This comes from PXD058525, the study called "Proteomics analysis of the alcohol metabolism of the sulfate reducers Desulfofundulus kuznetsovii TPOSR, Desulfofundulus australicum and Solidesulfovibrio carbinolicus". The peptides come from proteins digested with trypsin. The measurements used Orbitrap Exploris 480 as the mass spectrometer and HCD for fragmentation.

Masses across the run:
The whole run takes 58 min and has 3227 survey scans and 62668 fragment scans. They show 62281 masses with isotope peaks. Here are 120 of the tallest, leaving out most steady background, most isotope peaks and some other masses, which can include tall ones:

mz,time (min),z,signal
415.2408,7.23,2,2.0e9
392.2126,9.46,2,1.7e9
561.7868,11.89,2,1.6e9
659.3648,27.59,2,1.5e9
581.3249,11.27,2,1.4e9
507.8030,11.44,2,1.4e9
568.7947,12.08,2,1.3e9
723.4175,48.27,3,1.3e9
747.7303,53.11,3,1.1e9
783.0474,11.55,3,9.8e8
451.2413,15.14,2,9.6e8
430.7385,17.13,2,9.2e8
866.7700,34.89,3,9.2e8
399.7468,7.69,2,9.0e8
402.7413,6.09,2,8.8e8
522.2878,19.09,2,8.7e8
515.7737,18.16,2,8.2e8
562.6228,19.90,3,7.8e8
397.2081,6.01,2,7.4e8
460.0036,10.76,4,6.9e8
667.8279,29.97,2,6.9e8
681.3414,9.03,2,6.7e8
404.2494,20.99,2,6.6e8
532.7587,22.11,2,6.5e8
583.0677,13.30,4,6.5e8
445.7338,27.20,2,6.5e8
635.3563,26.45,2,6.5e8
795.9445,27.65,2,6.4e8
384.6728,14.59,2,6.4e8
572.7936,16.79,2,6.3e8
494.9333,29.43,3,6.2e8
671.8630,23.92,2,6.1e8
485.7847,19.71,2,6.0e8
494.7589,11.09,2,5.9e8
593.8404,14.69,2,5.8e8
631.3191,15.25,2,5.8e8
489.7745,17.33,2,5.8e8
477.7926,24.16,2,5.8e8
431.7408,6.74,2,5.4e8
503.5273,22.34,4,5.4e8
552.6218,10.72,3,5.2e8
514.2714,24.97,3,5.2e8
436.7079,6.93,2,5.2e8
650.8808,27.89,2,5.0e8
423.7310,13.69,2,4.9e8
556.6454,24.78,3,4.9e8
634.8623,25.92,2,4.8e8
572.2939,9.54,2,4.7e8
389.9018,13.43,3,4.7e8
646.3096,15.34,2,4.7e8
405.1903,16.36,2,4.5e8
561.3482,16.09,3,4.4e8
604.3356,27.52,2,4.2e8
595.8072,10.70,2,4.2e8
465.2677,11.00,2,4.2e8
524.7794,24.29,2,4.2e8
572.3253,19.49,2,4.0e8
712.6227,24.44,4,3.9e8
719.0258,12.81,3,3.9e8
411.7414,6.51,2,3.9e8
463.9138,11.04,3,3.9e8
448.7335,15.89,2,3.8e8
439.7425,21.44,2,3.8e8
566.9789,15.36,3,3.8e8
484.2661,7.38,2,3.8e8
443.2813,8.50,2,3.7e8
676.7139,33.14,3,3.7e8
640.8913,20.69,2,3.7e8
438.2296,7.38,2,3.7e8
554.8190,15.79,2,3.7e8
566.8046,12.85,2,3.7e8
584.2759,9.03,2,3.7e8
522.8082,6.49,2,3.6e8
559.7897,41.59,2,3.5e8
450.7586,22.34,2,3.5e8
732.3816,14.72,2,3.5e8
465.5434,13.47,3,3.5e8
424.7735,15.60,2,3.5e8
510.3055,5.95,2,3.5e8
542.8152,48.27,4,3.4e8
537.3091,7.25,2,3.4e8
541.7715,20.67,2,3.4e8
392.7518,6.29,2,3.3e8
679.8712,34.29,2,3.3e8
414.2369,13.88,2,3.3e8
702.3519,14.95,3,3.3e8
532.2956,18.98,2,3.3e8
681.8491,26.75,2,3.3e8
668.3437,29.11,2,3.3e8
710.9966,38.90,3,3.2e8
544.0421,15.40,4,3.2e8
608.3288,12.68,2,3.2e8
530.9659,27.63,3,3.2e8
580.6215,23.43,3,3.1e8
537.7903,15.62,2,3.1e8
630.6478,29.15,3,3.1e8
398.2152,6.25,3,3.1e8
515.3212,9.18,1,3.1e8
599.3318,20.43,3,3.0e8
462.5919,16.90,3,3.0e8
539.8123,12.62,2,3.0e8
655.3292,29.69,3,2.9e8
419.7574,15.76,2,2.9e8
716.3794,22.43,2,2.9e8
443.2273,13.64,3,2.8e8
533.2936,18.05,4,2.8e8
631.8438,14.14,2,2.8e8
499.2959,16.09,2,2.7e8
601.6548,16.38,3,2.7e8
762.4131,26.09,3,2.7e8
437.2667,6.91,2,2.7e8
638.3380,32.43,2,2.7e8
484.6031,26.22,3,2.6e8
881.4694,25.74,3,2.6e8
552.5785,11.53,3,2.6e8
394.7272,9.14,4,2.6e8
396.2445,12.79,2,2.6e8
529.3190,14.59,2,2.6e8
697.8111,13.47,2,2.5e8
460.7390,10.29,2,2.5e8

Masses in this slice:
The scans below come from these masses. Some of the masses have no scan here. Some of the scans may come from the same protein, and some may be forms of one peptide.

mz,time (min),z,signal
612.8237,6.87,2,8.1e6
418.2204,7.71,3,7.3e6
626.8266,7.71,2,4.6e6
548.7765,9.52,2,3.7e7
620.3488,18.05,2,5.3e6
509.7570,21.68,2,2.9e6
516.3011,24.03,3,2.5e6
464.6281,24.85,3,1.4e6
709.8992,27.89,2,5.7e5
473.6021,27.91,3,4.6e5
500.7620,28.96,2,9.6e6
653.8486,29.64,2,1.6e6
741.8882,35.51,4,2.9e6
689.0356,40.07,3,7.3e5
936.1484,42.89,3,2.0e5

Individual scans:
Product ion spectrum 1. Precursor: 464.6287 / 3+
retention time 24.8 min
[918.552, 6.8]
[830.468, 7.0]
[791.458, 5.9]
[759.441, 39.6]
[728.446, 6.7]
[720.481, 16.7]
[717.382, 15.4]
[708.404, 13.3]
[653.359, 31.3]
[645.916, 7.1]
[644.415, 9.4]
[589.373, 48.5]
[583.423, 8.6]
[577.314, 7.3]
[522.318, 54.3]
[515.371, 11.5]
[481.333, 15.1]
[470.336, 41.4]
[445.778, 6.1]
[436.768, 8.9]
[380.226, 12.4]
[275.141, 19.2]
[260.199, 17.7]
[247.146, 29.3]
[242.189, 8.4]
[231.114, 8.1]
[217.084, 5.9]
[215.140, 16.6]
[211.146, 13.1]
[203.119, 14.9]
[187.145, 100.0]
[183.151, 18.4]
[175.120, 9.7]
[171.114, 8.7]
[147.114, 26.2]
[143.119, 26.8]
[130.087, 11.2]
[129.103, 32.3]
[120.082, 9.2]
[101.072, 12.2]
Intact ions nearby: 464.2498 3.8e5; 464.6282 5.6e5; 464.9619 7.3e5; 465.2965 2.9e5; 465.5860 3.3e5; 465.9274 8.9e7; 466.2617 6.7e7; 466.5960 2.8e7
Interpreted peaks:
129.10	y1-H2O
130.09	y1-NH3
147.11	y1
183.15	internal IP-CO
187.15	y3²⁺
211.15	internal IP
215.14	b2
217.08	internal TD
242.19	y2-H2O
260.20	y2
470.34	y4
481.33	y8²⁺
583.42	y5
589.37	y10²⁺
645.92	y11²⁺
720.48	y6
What it could be:
1. TLTDLKHIPILK - 0.99

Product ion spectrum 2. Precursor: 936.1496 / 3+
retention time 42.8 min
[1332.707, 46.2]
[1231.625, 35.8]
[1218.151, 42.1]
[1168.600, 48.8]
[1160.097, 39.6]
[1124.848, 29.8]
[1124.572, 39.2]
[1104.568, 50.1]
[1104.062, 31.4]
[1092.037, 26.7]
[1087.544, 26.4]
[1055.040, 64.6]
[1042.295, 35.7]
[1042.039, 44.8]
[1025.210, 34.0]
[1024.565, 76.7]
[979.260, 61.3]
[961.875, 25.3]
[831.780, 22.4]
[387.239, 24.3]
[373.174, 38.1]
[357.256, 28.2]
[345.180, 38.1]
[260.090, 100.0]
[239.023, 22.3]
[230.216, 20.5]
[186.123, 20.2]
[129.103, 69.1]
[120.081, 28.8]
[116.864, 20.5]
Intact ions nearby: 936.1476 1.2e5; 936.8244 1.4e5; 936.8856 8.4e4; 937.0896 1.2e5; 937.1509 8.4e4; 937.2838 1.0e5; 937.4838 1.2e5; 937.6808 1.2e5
Interpreted peaks:
120.08	imm F
129.10	y1-H2O
260.09	b3
345.18	a4
357.26	y3
373.17	b4
1087.54	b20-H2O²⁺
1104.06	y19²⁺
1104.57	y19²⁺+i
1231.63	y11
1332.71	y12
What it could be:
1. SGDLVQVTFNYHLTPAGLMFEEPLK - 0.90

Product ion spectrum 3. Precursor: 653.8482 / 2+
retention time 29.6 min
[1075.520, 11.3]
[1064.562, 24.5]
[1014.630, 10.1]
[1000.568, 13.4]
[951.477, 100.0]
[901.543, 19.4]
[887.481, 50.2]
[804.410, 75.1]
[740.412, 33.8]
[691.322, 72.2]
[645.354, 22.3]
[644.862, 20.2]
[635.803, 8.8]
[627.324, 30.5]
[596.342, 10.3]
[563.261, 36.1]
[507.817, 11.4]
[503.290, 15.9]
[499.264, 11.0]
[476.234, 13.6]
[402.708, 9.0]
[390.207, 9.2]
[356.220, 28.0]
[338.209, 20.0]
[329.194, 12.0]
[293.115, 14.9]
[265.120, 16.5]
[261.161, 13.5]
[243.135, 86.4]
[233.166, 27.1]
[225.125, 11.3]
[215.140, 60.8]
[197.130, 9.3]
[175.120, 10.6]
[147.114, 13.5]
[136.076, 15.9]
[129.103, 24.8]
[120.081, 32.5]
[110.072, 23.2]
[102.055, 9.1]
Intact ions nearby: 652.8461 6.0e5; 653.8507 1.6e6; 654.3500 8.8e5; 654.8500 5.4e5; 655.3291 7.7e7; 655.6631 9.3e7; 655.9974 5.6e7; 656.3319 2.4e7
Interpreted peaks:
102.06	a1
120.08	imm F
175.12	y1
215.14	a2
225.13	b2-H2O
233.17	internal IF-CO
243.14	b2
261.16	internal IF
329.19	y3
338.21	b3-H2O
356.22	b3
402.71	y7²⁺
476.23	y4
499.26	y5-CH4SO
503.29	b4
563.26	y5
627.32	y6-CH4SO
691.32	y6
740.41	y7-CH4SO
804.41	y7
887.48	y8-CH4SO
951.48	y8
1000.57	y9-CH4SO
1064.56	y9
What it could be:
1. ELIFLQSM[Oxidation]GPR - 0.99

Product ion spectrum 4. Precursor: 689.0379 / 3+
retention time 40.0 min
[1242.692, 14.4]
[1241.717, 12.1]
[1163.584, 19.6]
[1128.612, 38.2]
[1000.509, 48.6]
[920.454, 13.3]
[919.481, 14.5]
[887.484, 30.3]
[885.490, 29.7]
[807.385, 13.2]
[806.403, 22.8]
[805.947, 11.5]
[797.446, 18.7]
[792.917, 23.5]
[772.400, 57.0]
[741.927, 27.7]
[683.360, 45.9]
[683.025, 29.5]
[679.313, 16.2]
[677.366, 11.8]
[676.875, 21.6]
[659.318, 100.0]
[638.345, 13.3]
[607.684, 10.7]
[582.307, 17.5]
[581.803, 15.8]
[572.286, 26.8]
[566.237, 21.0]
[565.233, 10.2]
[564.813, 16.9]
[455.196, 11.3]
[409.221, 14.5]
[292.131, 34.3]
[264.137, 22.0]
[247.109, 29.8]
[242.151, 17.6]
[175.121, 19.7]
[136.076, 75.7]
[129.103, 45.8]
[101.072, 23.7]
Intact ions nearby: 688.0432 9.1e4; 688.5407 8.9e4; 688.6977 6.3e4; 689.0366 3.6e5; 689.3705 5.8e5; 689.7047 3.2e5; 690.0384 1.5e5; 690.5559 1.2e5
Interpreted peaks:
101.07	a1
136.08	imm Y
175.12	y1
242.15	internal QI
264.14	a2
292.13	b2
409.22	y3
455.20	b3
564.81	y9²⁺
566.24	b4-NH3
572.29	y4
581.80	b9-H2O²⁺
582.31	b9-H2O²⁺+i
638.35	b10-H2O²⁺
659.32	y5
676.88	y11-NH3²⁺
679.31	b5-NH3
683.03	parent-H2O³⁺
683.36	parent-NH3³⁺
741.93	y12²⁺
772.40	y6
797.45	y13-NH3²⁺
805.95	y13²⁺
807.39	b6-NH3
885.49	y7
887.48	y14²⁺
919.48	b7-H2O
920.45	b7-NH3
1000.51	y8
1128.61	y9
1163.58	b9-NH3
1241.72	y10
What it could be:
1. QYYQIQIKDLLSYAYR - 0.99

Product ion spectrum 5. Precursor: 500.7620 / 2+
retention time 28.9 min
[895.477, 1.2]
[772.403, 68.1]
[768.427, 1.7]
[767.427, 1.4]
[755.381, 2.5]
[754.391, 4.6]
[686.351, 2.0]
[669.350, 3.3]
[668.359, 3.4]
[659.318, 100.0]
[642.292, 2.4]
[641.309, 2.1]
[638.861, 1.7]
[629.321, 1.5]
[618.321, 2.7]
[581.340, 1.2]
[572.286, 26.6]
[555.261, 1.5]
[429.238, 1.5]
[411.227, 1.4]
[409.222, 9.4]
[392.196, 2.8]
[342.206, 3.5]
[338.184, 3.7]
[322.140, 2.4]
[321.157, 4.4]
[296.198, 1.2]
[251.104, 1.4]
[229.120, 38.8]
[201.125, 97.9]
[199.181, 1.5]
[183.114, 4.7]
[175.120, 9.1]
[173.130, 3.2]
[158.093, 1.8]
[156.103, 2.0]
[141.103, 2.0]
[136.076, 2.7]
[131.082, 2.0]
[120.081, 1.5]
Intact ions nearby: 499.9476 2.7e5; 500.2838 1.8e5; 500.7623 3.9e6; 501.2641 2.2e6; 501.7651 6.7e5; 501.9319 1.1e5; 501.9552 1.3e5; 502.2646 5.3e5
Compared with scan 4, the neutral mass is about 1064.58 Da lighter. Recurring here: that scan's y1, y3, y4, y5 and y6.
Interpreted peaks:
136.08	imm Y
158.09	y1-NH3
175.12	y1
201.13	a2
229.12	b2
251.10	internal SY
321.16	y2-NH3
322.14	internal SYA
338.18	y2
342.21	b3
392.20	y3-NH3
409.22	y3
411.23	b4-H2O
429.24	b4
555.26	y4-NH3
572.29	y4
641.31	y5-H2O
642.29	y5-NH3
659.32	y5
754.39	y6-H2O
755.38	y6-NH3
772.40	y6
What it could be:
1. DLLSYAYR - 0.99

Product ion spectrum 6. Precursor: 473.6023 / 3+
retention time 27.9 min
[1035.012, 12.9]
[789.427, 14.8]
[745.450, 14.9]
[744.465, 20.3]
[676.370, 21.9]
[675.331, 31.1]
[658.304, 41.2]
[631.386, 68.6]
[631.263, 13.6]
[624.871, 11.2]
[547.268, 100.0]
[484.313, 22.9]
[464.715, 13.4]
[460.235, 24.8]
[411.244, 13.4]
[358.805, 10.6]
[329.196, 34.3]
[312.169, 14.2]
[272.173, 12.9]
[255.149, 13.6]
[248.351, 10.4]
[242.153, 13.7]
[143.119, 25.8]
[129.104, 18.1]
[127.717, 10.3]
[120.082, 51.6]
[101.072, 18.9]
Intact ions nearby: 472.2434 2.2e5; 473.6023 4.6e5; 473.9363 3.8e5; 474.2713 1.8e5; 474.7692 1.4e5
Interpreted peaks:
101.07	imm Q
120.08	imm F
242.15	internal LQ
255.15	y2-NH3
272.17	y2
312.17	y3-NH3
329.20	y3
460.24	y4
484.31	b4
547.27	y5
631.39	b5
658.30	y6-NH3
675.33	y6
744.47	b6
What it could be:
1. KELIFLQSMGPR - 0.99

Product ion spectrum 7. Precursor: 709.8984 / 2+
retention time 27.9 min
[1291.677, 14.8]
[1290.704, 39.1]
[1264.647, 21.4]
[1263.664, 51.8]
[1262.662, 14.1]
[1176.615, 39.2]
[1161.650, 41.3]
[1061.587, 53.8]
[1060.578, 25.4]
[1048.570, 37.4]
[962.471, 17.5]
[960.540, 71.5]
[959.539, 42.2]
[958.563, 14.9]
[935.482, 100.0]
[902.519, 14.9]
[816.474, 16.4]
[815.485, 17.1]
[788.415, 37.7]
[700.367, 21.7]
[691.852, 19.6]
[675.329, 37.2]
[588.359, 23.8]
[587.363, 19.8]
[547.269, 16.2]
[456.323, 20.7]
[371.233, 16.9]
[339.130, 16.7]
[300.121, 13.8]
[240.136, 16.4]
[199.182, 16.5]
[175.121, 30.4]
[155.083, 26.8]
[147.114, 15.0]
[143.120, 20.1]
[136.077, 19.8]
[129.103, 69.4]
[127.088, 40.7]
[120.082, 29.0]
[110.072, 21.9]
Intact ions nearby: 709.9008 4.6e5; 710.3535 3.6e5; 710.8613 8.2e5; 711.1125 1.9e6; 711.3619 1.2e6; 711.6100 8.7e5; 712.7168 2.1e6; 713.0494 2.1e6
Interpreted peaks:
120.08	imm F
175.12	y1
240.14	b2-H2O
371.23	b3
547.27	y5
675.33	y6
788.42	y7
935.48	y8
1048.57	y9
1161.65	y10
1290.70	y11
What it could be:
1. KELIFLQSMGPR - 0.99

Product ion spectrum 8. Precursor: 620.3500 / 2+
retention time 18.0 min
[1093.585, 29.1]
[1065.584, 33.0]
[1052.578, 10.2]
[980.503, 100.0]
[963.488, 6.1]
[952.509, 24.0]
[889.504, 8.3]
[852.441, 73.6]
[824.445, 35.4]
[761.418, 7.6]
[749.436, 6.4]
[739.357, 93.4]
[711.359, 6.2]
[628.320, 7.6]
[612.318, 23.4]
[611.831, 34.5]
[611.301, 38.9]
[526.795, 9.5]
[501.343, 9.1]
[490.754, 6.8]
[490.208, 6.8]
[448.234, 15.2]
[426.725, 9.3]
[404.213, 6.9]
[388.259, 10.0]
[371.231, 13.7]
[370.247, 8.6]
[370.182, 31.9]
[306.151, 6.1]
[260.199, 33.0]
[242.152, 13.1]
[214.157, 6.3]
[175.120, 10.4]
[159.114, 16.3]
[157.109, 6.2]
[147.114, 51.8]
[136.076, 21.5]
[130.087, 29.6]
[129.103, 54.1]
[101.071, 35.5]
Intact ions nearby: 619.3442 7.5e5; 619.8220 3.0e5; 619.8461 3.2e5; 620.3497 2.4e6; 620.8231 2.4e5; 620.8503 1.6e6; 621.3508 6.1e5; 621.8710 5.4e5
Interpreted peaks:
101.07	imm Q
129.10	y1-H2O
130.09	y1-NH3
136.08	imm Y
147.11	y1
214.16	internal QI-CO
242.15	internal QI
260.20	y2
306.15	b4²⁺
370.18	b5²⁺
370.25	y3-H2O
371.23	y3-NH3
388.26	y3
426.73	b6²⁺
448.23	b3
490.75	b7²⁺
501.34	y4
611.30	b4
611.83	parent-NH3²⁺
711.36	a5
739.36	b5
824.45	a6
852.44	b6
952.51	a7
980.50	b7
1093.59	b8
What it could be:
1. RQYYQIQIK - 0.99

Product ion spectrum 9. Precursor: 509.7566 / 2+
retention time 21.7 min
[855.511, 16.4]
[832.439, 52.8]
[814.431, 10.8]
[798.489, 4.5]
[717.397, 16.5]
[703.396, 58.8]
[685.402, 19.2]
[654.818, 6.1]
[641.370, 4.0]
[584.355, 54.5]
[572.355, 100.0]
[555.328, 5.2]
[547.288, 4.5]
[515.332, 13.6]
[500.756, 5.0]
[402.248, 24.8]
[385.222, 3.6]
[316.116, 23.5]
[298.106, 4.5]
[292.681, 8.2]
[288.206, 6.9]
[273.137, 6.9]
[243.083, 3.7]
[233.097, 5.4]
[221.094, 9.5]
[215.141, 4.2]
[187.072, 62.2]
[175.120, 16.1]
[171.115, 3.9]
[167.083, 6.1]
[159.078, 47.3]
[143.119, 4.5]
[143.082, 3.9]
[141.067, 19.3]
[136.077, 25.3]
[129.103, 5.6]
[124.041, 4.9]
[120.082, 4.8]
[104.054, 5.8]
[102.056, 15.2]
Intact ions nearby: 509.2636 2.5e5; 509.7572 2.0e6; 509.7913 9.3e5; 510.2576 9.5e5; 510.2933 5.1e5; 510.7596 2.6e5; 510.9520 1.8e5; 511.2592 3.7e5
Interpreted peaks:
102.06	imm E
104.05	imm M
143.12	internal GL-CO
159.08	a2
171.12	internal GL
175.12	y1
187.07	b2
288.21	y2
298.11	b3-H2O
316.12	b3
385.22	y3-NH3
402.25	y3
515.33	y4
555.33	y5-NH3
572.36	y5
703.40	y6
814.43	y7-H2O
832.44	y7
What it could be:
1. GEEMGLNLR - 0.99
Another precursor seems to contribute: YGLTPQALR, 2+, precursor 509.79. Ions: b2 221.09, y5 584.36, y6 685.40, y7 798.49, y8 855.51

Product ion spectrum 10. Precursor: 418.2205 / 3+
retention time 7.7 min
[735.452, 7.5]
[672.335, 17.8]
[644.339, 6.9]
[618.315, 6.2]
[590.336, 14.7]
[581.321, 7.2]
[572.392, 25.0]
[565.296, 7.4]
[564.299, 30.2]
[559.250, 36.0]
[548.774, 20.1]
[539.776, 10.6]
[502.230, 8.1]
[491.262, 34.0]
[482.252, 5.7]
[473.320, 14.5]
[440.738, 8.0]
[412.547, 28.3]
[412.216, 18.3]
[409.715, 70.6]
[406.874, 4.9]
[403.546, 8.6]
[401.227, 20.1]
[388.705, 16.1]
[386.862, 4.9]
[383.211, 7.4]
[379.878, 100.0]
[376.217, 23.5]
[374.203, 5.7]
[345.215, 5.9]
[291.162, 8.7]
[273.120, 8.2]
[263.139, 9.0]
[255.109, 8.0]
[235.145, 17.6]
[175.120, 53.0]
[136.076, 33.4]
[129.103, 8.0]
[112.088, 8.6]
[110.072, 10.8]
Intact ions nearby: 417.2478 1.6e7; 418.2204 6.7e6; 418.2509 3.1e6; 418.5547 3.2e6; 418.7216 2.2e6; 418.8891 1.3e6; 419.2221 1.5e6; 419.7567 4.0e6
Interpreted peaks:
112.09	imm R-NH3
136.08	imm Y
175.12	y1
255.11	b2-NH3
291.16	y4²⁺
376.22	y6²⁺
379.88	y9³⁺
401.23	y3-NH3
412.22	parent-H2O³⁺
412.55	parent-NH3³⁺
440.74	y7²⁺
482.25	y8-H2O²⁺
491.26	y8²⁺
502.23	b4
539.78	b9²⁺
559.25	b5
581.32	y4
644.34	a6
672.34	b6
What it could be:
1. DRTEGIYSRR - 0.99

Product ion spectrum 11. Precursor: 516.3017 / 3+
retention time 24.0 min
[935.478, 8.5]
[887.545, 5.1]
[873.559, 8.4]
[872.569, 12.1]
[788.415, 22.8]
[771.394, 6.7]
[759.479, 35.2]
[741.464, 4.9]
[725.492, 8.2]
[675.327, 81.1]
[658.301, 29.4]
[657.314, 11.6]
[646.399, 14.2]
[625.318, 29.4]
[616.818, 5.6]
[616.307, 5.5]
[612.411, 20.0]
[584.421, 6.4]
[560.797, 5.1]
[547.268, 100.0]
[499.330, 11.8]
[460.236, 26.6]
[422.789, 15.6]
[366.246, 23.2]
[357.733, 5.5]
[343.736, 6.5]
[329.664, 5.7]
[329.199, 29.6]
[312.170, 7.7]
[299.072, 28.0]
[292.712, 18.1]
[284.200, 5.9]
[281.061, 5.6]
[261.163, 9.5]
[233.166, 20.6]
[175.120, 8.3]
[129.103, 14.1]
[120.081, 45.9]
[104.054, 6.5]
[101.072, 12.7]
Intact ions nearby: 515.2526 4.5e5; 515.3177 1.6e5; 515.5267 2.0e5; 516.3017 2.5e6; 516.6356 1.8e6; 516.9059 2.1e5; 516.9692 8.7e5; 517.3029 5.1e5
Relative to scan 6, the neutral mass is about 128.10 Da heavier. Shared peaks include scan 6's y3, y4, y5 and y6. Shifted by that mass: scan 6's b4 to 612.41 (b5 here), b5 to 759.48 (b6 here), b6 to 872.57 (b7 here).
Interpreted peaks:
101.07	imm Q
104.05	imm M
120.08	imm F
129.10	b2²⁺
175.12	y1
233.17	internal IF-CO
261.16	internal IF
312.17	y3-NH3
329.20	y3
460.24	y4
499.33	b4
547.27	y5
584.42	a5
612.41	b5
657.31	y6-H2O
658.30	y6-NH3
675.33	y6
741.46	b6-H2O
759.48	b6
771.39	y7-NH3
788.42	y7
872.57	b7
935.48	y8
What it could be:
1. KKELIFLQSMGPR - 0.99

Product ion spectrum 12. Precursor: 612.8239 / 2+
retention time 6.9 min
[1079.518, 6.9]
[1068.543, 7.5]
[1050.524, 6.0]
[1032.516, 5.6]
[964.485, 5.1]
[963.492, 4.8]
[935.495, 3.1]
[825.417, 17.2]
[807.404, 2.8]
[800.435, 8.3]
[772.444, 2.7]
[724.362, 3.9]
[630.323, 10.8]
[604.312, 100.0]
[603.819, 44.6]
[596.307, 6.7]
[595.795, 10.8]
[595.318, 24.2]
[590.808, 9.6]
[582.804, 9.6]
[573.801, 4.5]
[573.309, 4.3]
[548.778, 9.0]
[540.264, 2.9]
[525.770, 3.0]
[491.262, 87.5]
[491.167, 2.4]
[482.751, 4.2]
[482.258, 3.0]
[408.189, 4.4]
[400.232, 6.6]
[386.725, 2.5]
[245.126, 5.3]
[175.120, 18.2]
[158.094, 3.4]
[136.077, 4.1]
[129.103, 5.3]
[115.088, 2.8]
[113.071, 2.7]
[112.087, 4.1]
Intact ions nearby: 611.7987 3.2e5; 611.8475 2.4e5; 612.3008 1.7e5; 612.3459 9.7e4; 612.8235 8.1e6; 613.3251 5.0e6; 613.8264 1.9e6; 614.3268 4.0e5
Interpreted peaks:
112.09	imm R-NH3
136.08	imm Y
158.09	y1-NH3
175.12	y1
245.13	y2-NH3
400.23	b3
408.19	y3-NH3
482.26	y8-H2O²⁺
482.75	y8-NH3²⁺
491.26	y8²⁺
525.77	b9²⁺
540.26	y9-NH3²⁺
548.78	y9²⁺
595.32	y5
603.82	parent-H2O²⁺
604.31	parent-NH3²⁺
630.32	b5
724.36	y6
800.44	b7
807.40	y7-H2O
825.42	y7
935.50	a8
963.49	b8
964.49	y8-NH3
1032.52	b9-H2O
1050.52	b9
1079.52	y9-NH3
What it could be:
1. KDRTEGIYSR - 0.99

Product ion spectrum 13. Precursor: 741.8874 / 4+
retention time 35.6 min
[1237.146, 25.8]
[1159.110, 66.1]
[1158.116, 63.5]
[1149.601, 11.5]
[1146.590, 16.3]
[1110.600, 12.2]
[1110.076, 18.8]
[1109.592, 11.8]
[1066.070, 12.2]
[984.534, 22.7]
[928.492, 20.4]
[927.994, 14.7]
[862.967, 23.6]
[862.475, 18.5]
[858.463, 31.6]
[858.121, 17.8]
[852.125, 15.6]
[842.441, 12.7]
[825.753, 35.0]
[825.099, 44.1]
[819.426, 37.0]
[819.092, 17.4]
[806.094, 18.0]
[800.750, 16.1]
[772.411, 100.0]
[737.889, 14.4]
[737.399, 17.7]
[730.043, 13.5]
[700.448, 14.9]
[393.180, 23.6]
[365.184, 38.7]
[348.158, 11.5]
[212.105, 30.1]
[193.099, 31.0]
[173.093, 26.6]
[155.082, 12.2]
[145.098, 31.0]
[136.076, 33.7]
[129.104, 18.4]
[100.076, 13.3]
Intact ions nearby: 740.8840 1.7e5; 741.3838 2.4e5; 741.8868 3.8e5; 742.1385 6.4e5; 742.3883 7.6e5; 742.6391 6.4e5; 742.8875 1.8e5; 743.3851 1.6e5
Interpreted peaks:
129.10	y1-H2O
136.08	imm Y
145.10	a2
155.08	b2-H2O
173.09	b2
212.11	b3-H2O
348.16	internal PSY
365.18	a4
393.18	b4
700.45	y6
737.40	y13²⁺
772.41	y20³⁺
806.09	y21³⁺
825.10	y22³⁺
858.12	y23³⁺
858.46	y23³⁺+i
862.48	y15²⁺
927.99	y16²⁺
928.49	y16²⁺+i
984.53	y17²⁺
1066.07	y18²⁺
1109.59	y19²⁺
1146.59	y10
1149.60	y20-NH3²⁺
1158.12	y20²⁺
1237.15	y22²⁺
What it could be:
1. ATGYVGTPSYLMHLAQKGEEMGLNLRK - 0.99

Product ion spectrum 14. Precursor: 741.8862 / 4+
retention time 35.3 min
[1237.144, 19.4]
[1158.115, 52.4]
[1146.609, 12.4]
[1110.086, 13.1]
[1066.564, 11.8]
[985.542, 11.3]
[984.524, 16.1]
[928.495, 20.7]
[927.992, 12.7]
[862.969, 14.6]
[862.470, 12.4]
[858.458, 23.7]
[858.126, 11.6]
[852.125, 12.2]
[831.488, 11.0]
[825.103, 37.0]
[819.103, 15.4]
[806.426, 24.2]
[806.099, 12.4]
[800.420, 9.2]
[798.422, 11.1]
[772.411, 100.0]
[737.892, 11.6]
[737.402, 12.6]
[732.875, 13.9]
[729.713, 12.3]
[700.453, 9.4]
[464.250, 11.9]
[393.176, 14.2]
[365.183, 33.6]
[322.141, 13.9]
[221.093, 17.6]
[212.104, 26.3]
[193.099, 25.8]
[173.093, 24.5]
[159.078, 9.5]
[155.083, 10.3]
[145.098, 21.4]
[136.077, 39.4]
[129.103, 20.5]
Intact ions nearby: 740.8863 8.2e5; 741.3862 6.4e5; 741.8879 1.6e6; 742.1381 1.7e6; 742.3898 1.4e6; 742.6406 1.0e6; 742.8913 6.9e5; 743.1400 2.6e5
Same precursor as scan 13 and at about the same time. The peaks in common include that scan's y16²⁺, y17²⁺, y20²⁺, y20³⁺, y21³⁺, y22²⁺, y22³⁺ and y23³⁺.
Interpreted peaks:
129.10	y1-H2O
136.08	imm Y
145.10	a2
155.08	b2-H2O
159.08	internal TG
173.09	b2
193.10	internal GY-CO
212.10	b3-H2O
221.09	internal GY
322.14	internal TGY
365.18	a4
393.18	b4
700.45	y6
737.40	y13²⁺
772.41	y20³⁺
806.10	y21³⁺
825.10	y22³⁺
831.49	y7
858.13	y23³⁺
858.46	y23³⁺+i
862.47	y15²⁺
862.97	y15²⁺+i
927.99	y16²⁺
928.50	y16²⁺+i
984.52	y17²⁺
1146.61	y10
1158.12	y20²⁺
1237.14	y22²⁺
What it could be:
1. ATGYVGTPSYLMHLAQKGEEMGLNLRK - 0.90

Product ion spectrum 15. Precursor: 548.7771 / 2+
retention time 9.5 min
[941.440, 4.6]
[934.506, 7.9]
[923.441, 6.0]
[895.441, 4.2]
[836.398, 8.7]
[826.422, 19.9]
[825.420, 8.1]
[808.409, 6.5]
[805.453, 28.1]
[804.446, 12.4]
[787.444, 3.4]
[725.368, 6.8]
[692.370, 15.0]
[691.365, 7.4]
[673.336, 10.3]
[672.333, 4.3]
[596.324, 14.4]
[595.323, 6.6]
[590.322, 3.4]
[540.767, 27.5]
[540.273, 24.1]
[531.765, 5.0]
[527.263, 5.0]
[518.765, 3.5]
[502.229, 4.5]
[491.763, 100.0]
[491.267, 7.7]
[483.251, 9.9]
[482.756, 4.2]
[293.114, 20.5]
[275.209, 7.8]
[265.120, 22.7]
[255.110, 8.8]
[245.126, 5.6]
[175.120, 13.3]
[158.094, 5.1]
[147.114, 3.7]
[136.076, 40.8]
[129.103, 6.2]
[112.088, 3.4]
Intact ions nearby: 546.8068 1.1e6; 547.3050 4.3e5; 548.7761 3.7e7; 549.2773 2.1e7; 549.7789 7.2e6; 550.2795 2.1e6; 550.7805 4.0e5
Relative to scan 12, this peptide measures about 128.09 Da lighter. The peaks in common include that scan's y1, y5, y7 and y8²⁺. Shifted by that mass: scan 12's b5 to 502.23 (b4 here), b7 to 672.33 (b6 here).
Interpreted peaks:
112.09	imm R-NH3
136.08	imm Y
158.09	y1-NH3
175.12	y1
245.13	y2-NH3
255.11	b2-NH3
482.76	y8-NH3²⁺
491.27	y8²⁺
502.23	b4
595.32	y5
672.33	b6
825.42	y7
What it could be:
1. DRTEGIYSR - 0.99

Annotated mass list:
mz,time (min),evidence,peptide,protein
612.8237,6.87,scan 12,KDRTEGIYSR,Phenylacetate--CoA ligase family protein (A0A4P6HKR7)
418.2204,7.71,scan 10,DRTEGIYSRR,Phenylacetate--CoA ligase family protein (A0A4P6HKR7)
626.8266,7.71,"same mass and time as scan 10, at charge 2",DRTEGIYSRR,Phenylacetate--CoA ligase family protein (A0A4P6HKR7)
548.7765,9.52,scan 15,DRTEGIYSR,Phenylacetate--CoA ligase family protein (A0A4P6HKR7)
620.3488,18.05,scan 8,RQYYQIQIK,Phenylacetate--CoA ligase family protein (A0A4P6HKR7)
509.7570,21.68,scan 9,GEEMGLNLR,Phenylacetate--CoA ligase family protein (A0A4P6HKR7)
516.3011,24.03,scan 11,KKELIFLQSMGPR,Phenylacetate--CoA ligase family protein (A0A4P6HKR7)
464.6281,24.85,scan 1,TLTDLKHIPILK,Phenylacetate--CoA ligase family protein (A0A4P6HKR7)
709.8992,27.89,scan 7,KELIFLQSMGPR,Phenylacetate--CoA ligase family protein (A0A4P6HKR7)
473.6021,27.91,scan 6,KELIFLQSMGPR,Phenylacetate--CoA ligase family protein (A0A4P6HKR7)
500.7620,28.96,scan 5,DLLSYAYR,Phenylacetate--CoA ligase family protein (A0A4P6HKR7)
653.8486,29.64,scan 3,ELIFLQSM[Oxidation]GPR,Phenylacetate--CoA ligase family protein (A0A4P6HKR7)
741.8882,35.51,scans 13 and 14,ATGYVGTPSYLMHLAQKGEEMGLNLRK,Phenylacetate--CoA ligase family protein (A0A4P6HKR7)
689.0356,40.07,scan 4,QYYQIQIKDLLSYAYR,Phenylacetate--CoA ligase family protein (A0A4P6HKR7)
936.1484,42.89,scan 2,SGDLVQVTFNYHLTPAGLMFEEPLK,Phenylacetate--CoA ligase family protein (A0A4P6HKR7)

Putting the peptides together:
- Scans 1, 2, 3, 4, 5, 6, 7, 8, 9, 10, 11, 12, 13, 14 and 15: 13 peptides of Phenylacetate--CoA ligase family protein (C3Y92_07680, A0A4P6HKR7, Solidesulfovibrio carbinolicus). These scans cover residues 4-14, 23-39, 60-84, 130-154 and 180-206 of its 421 residues.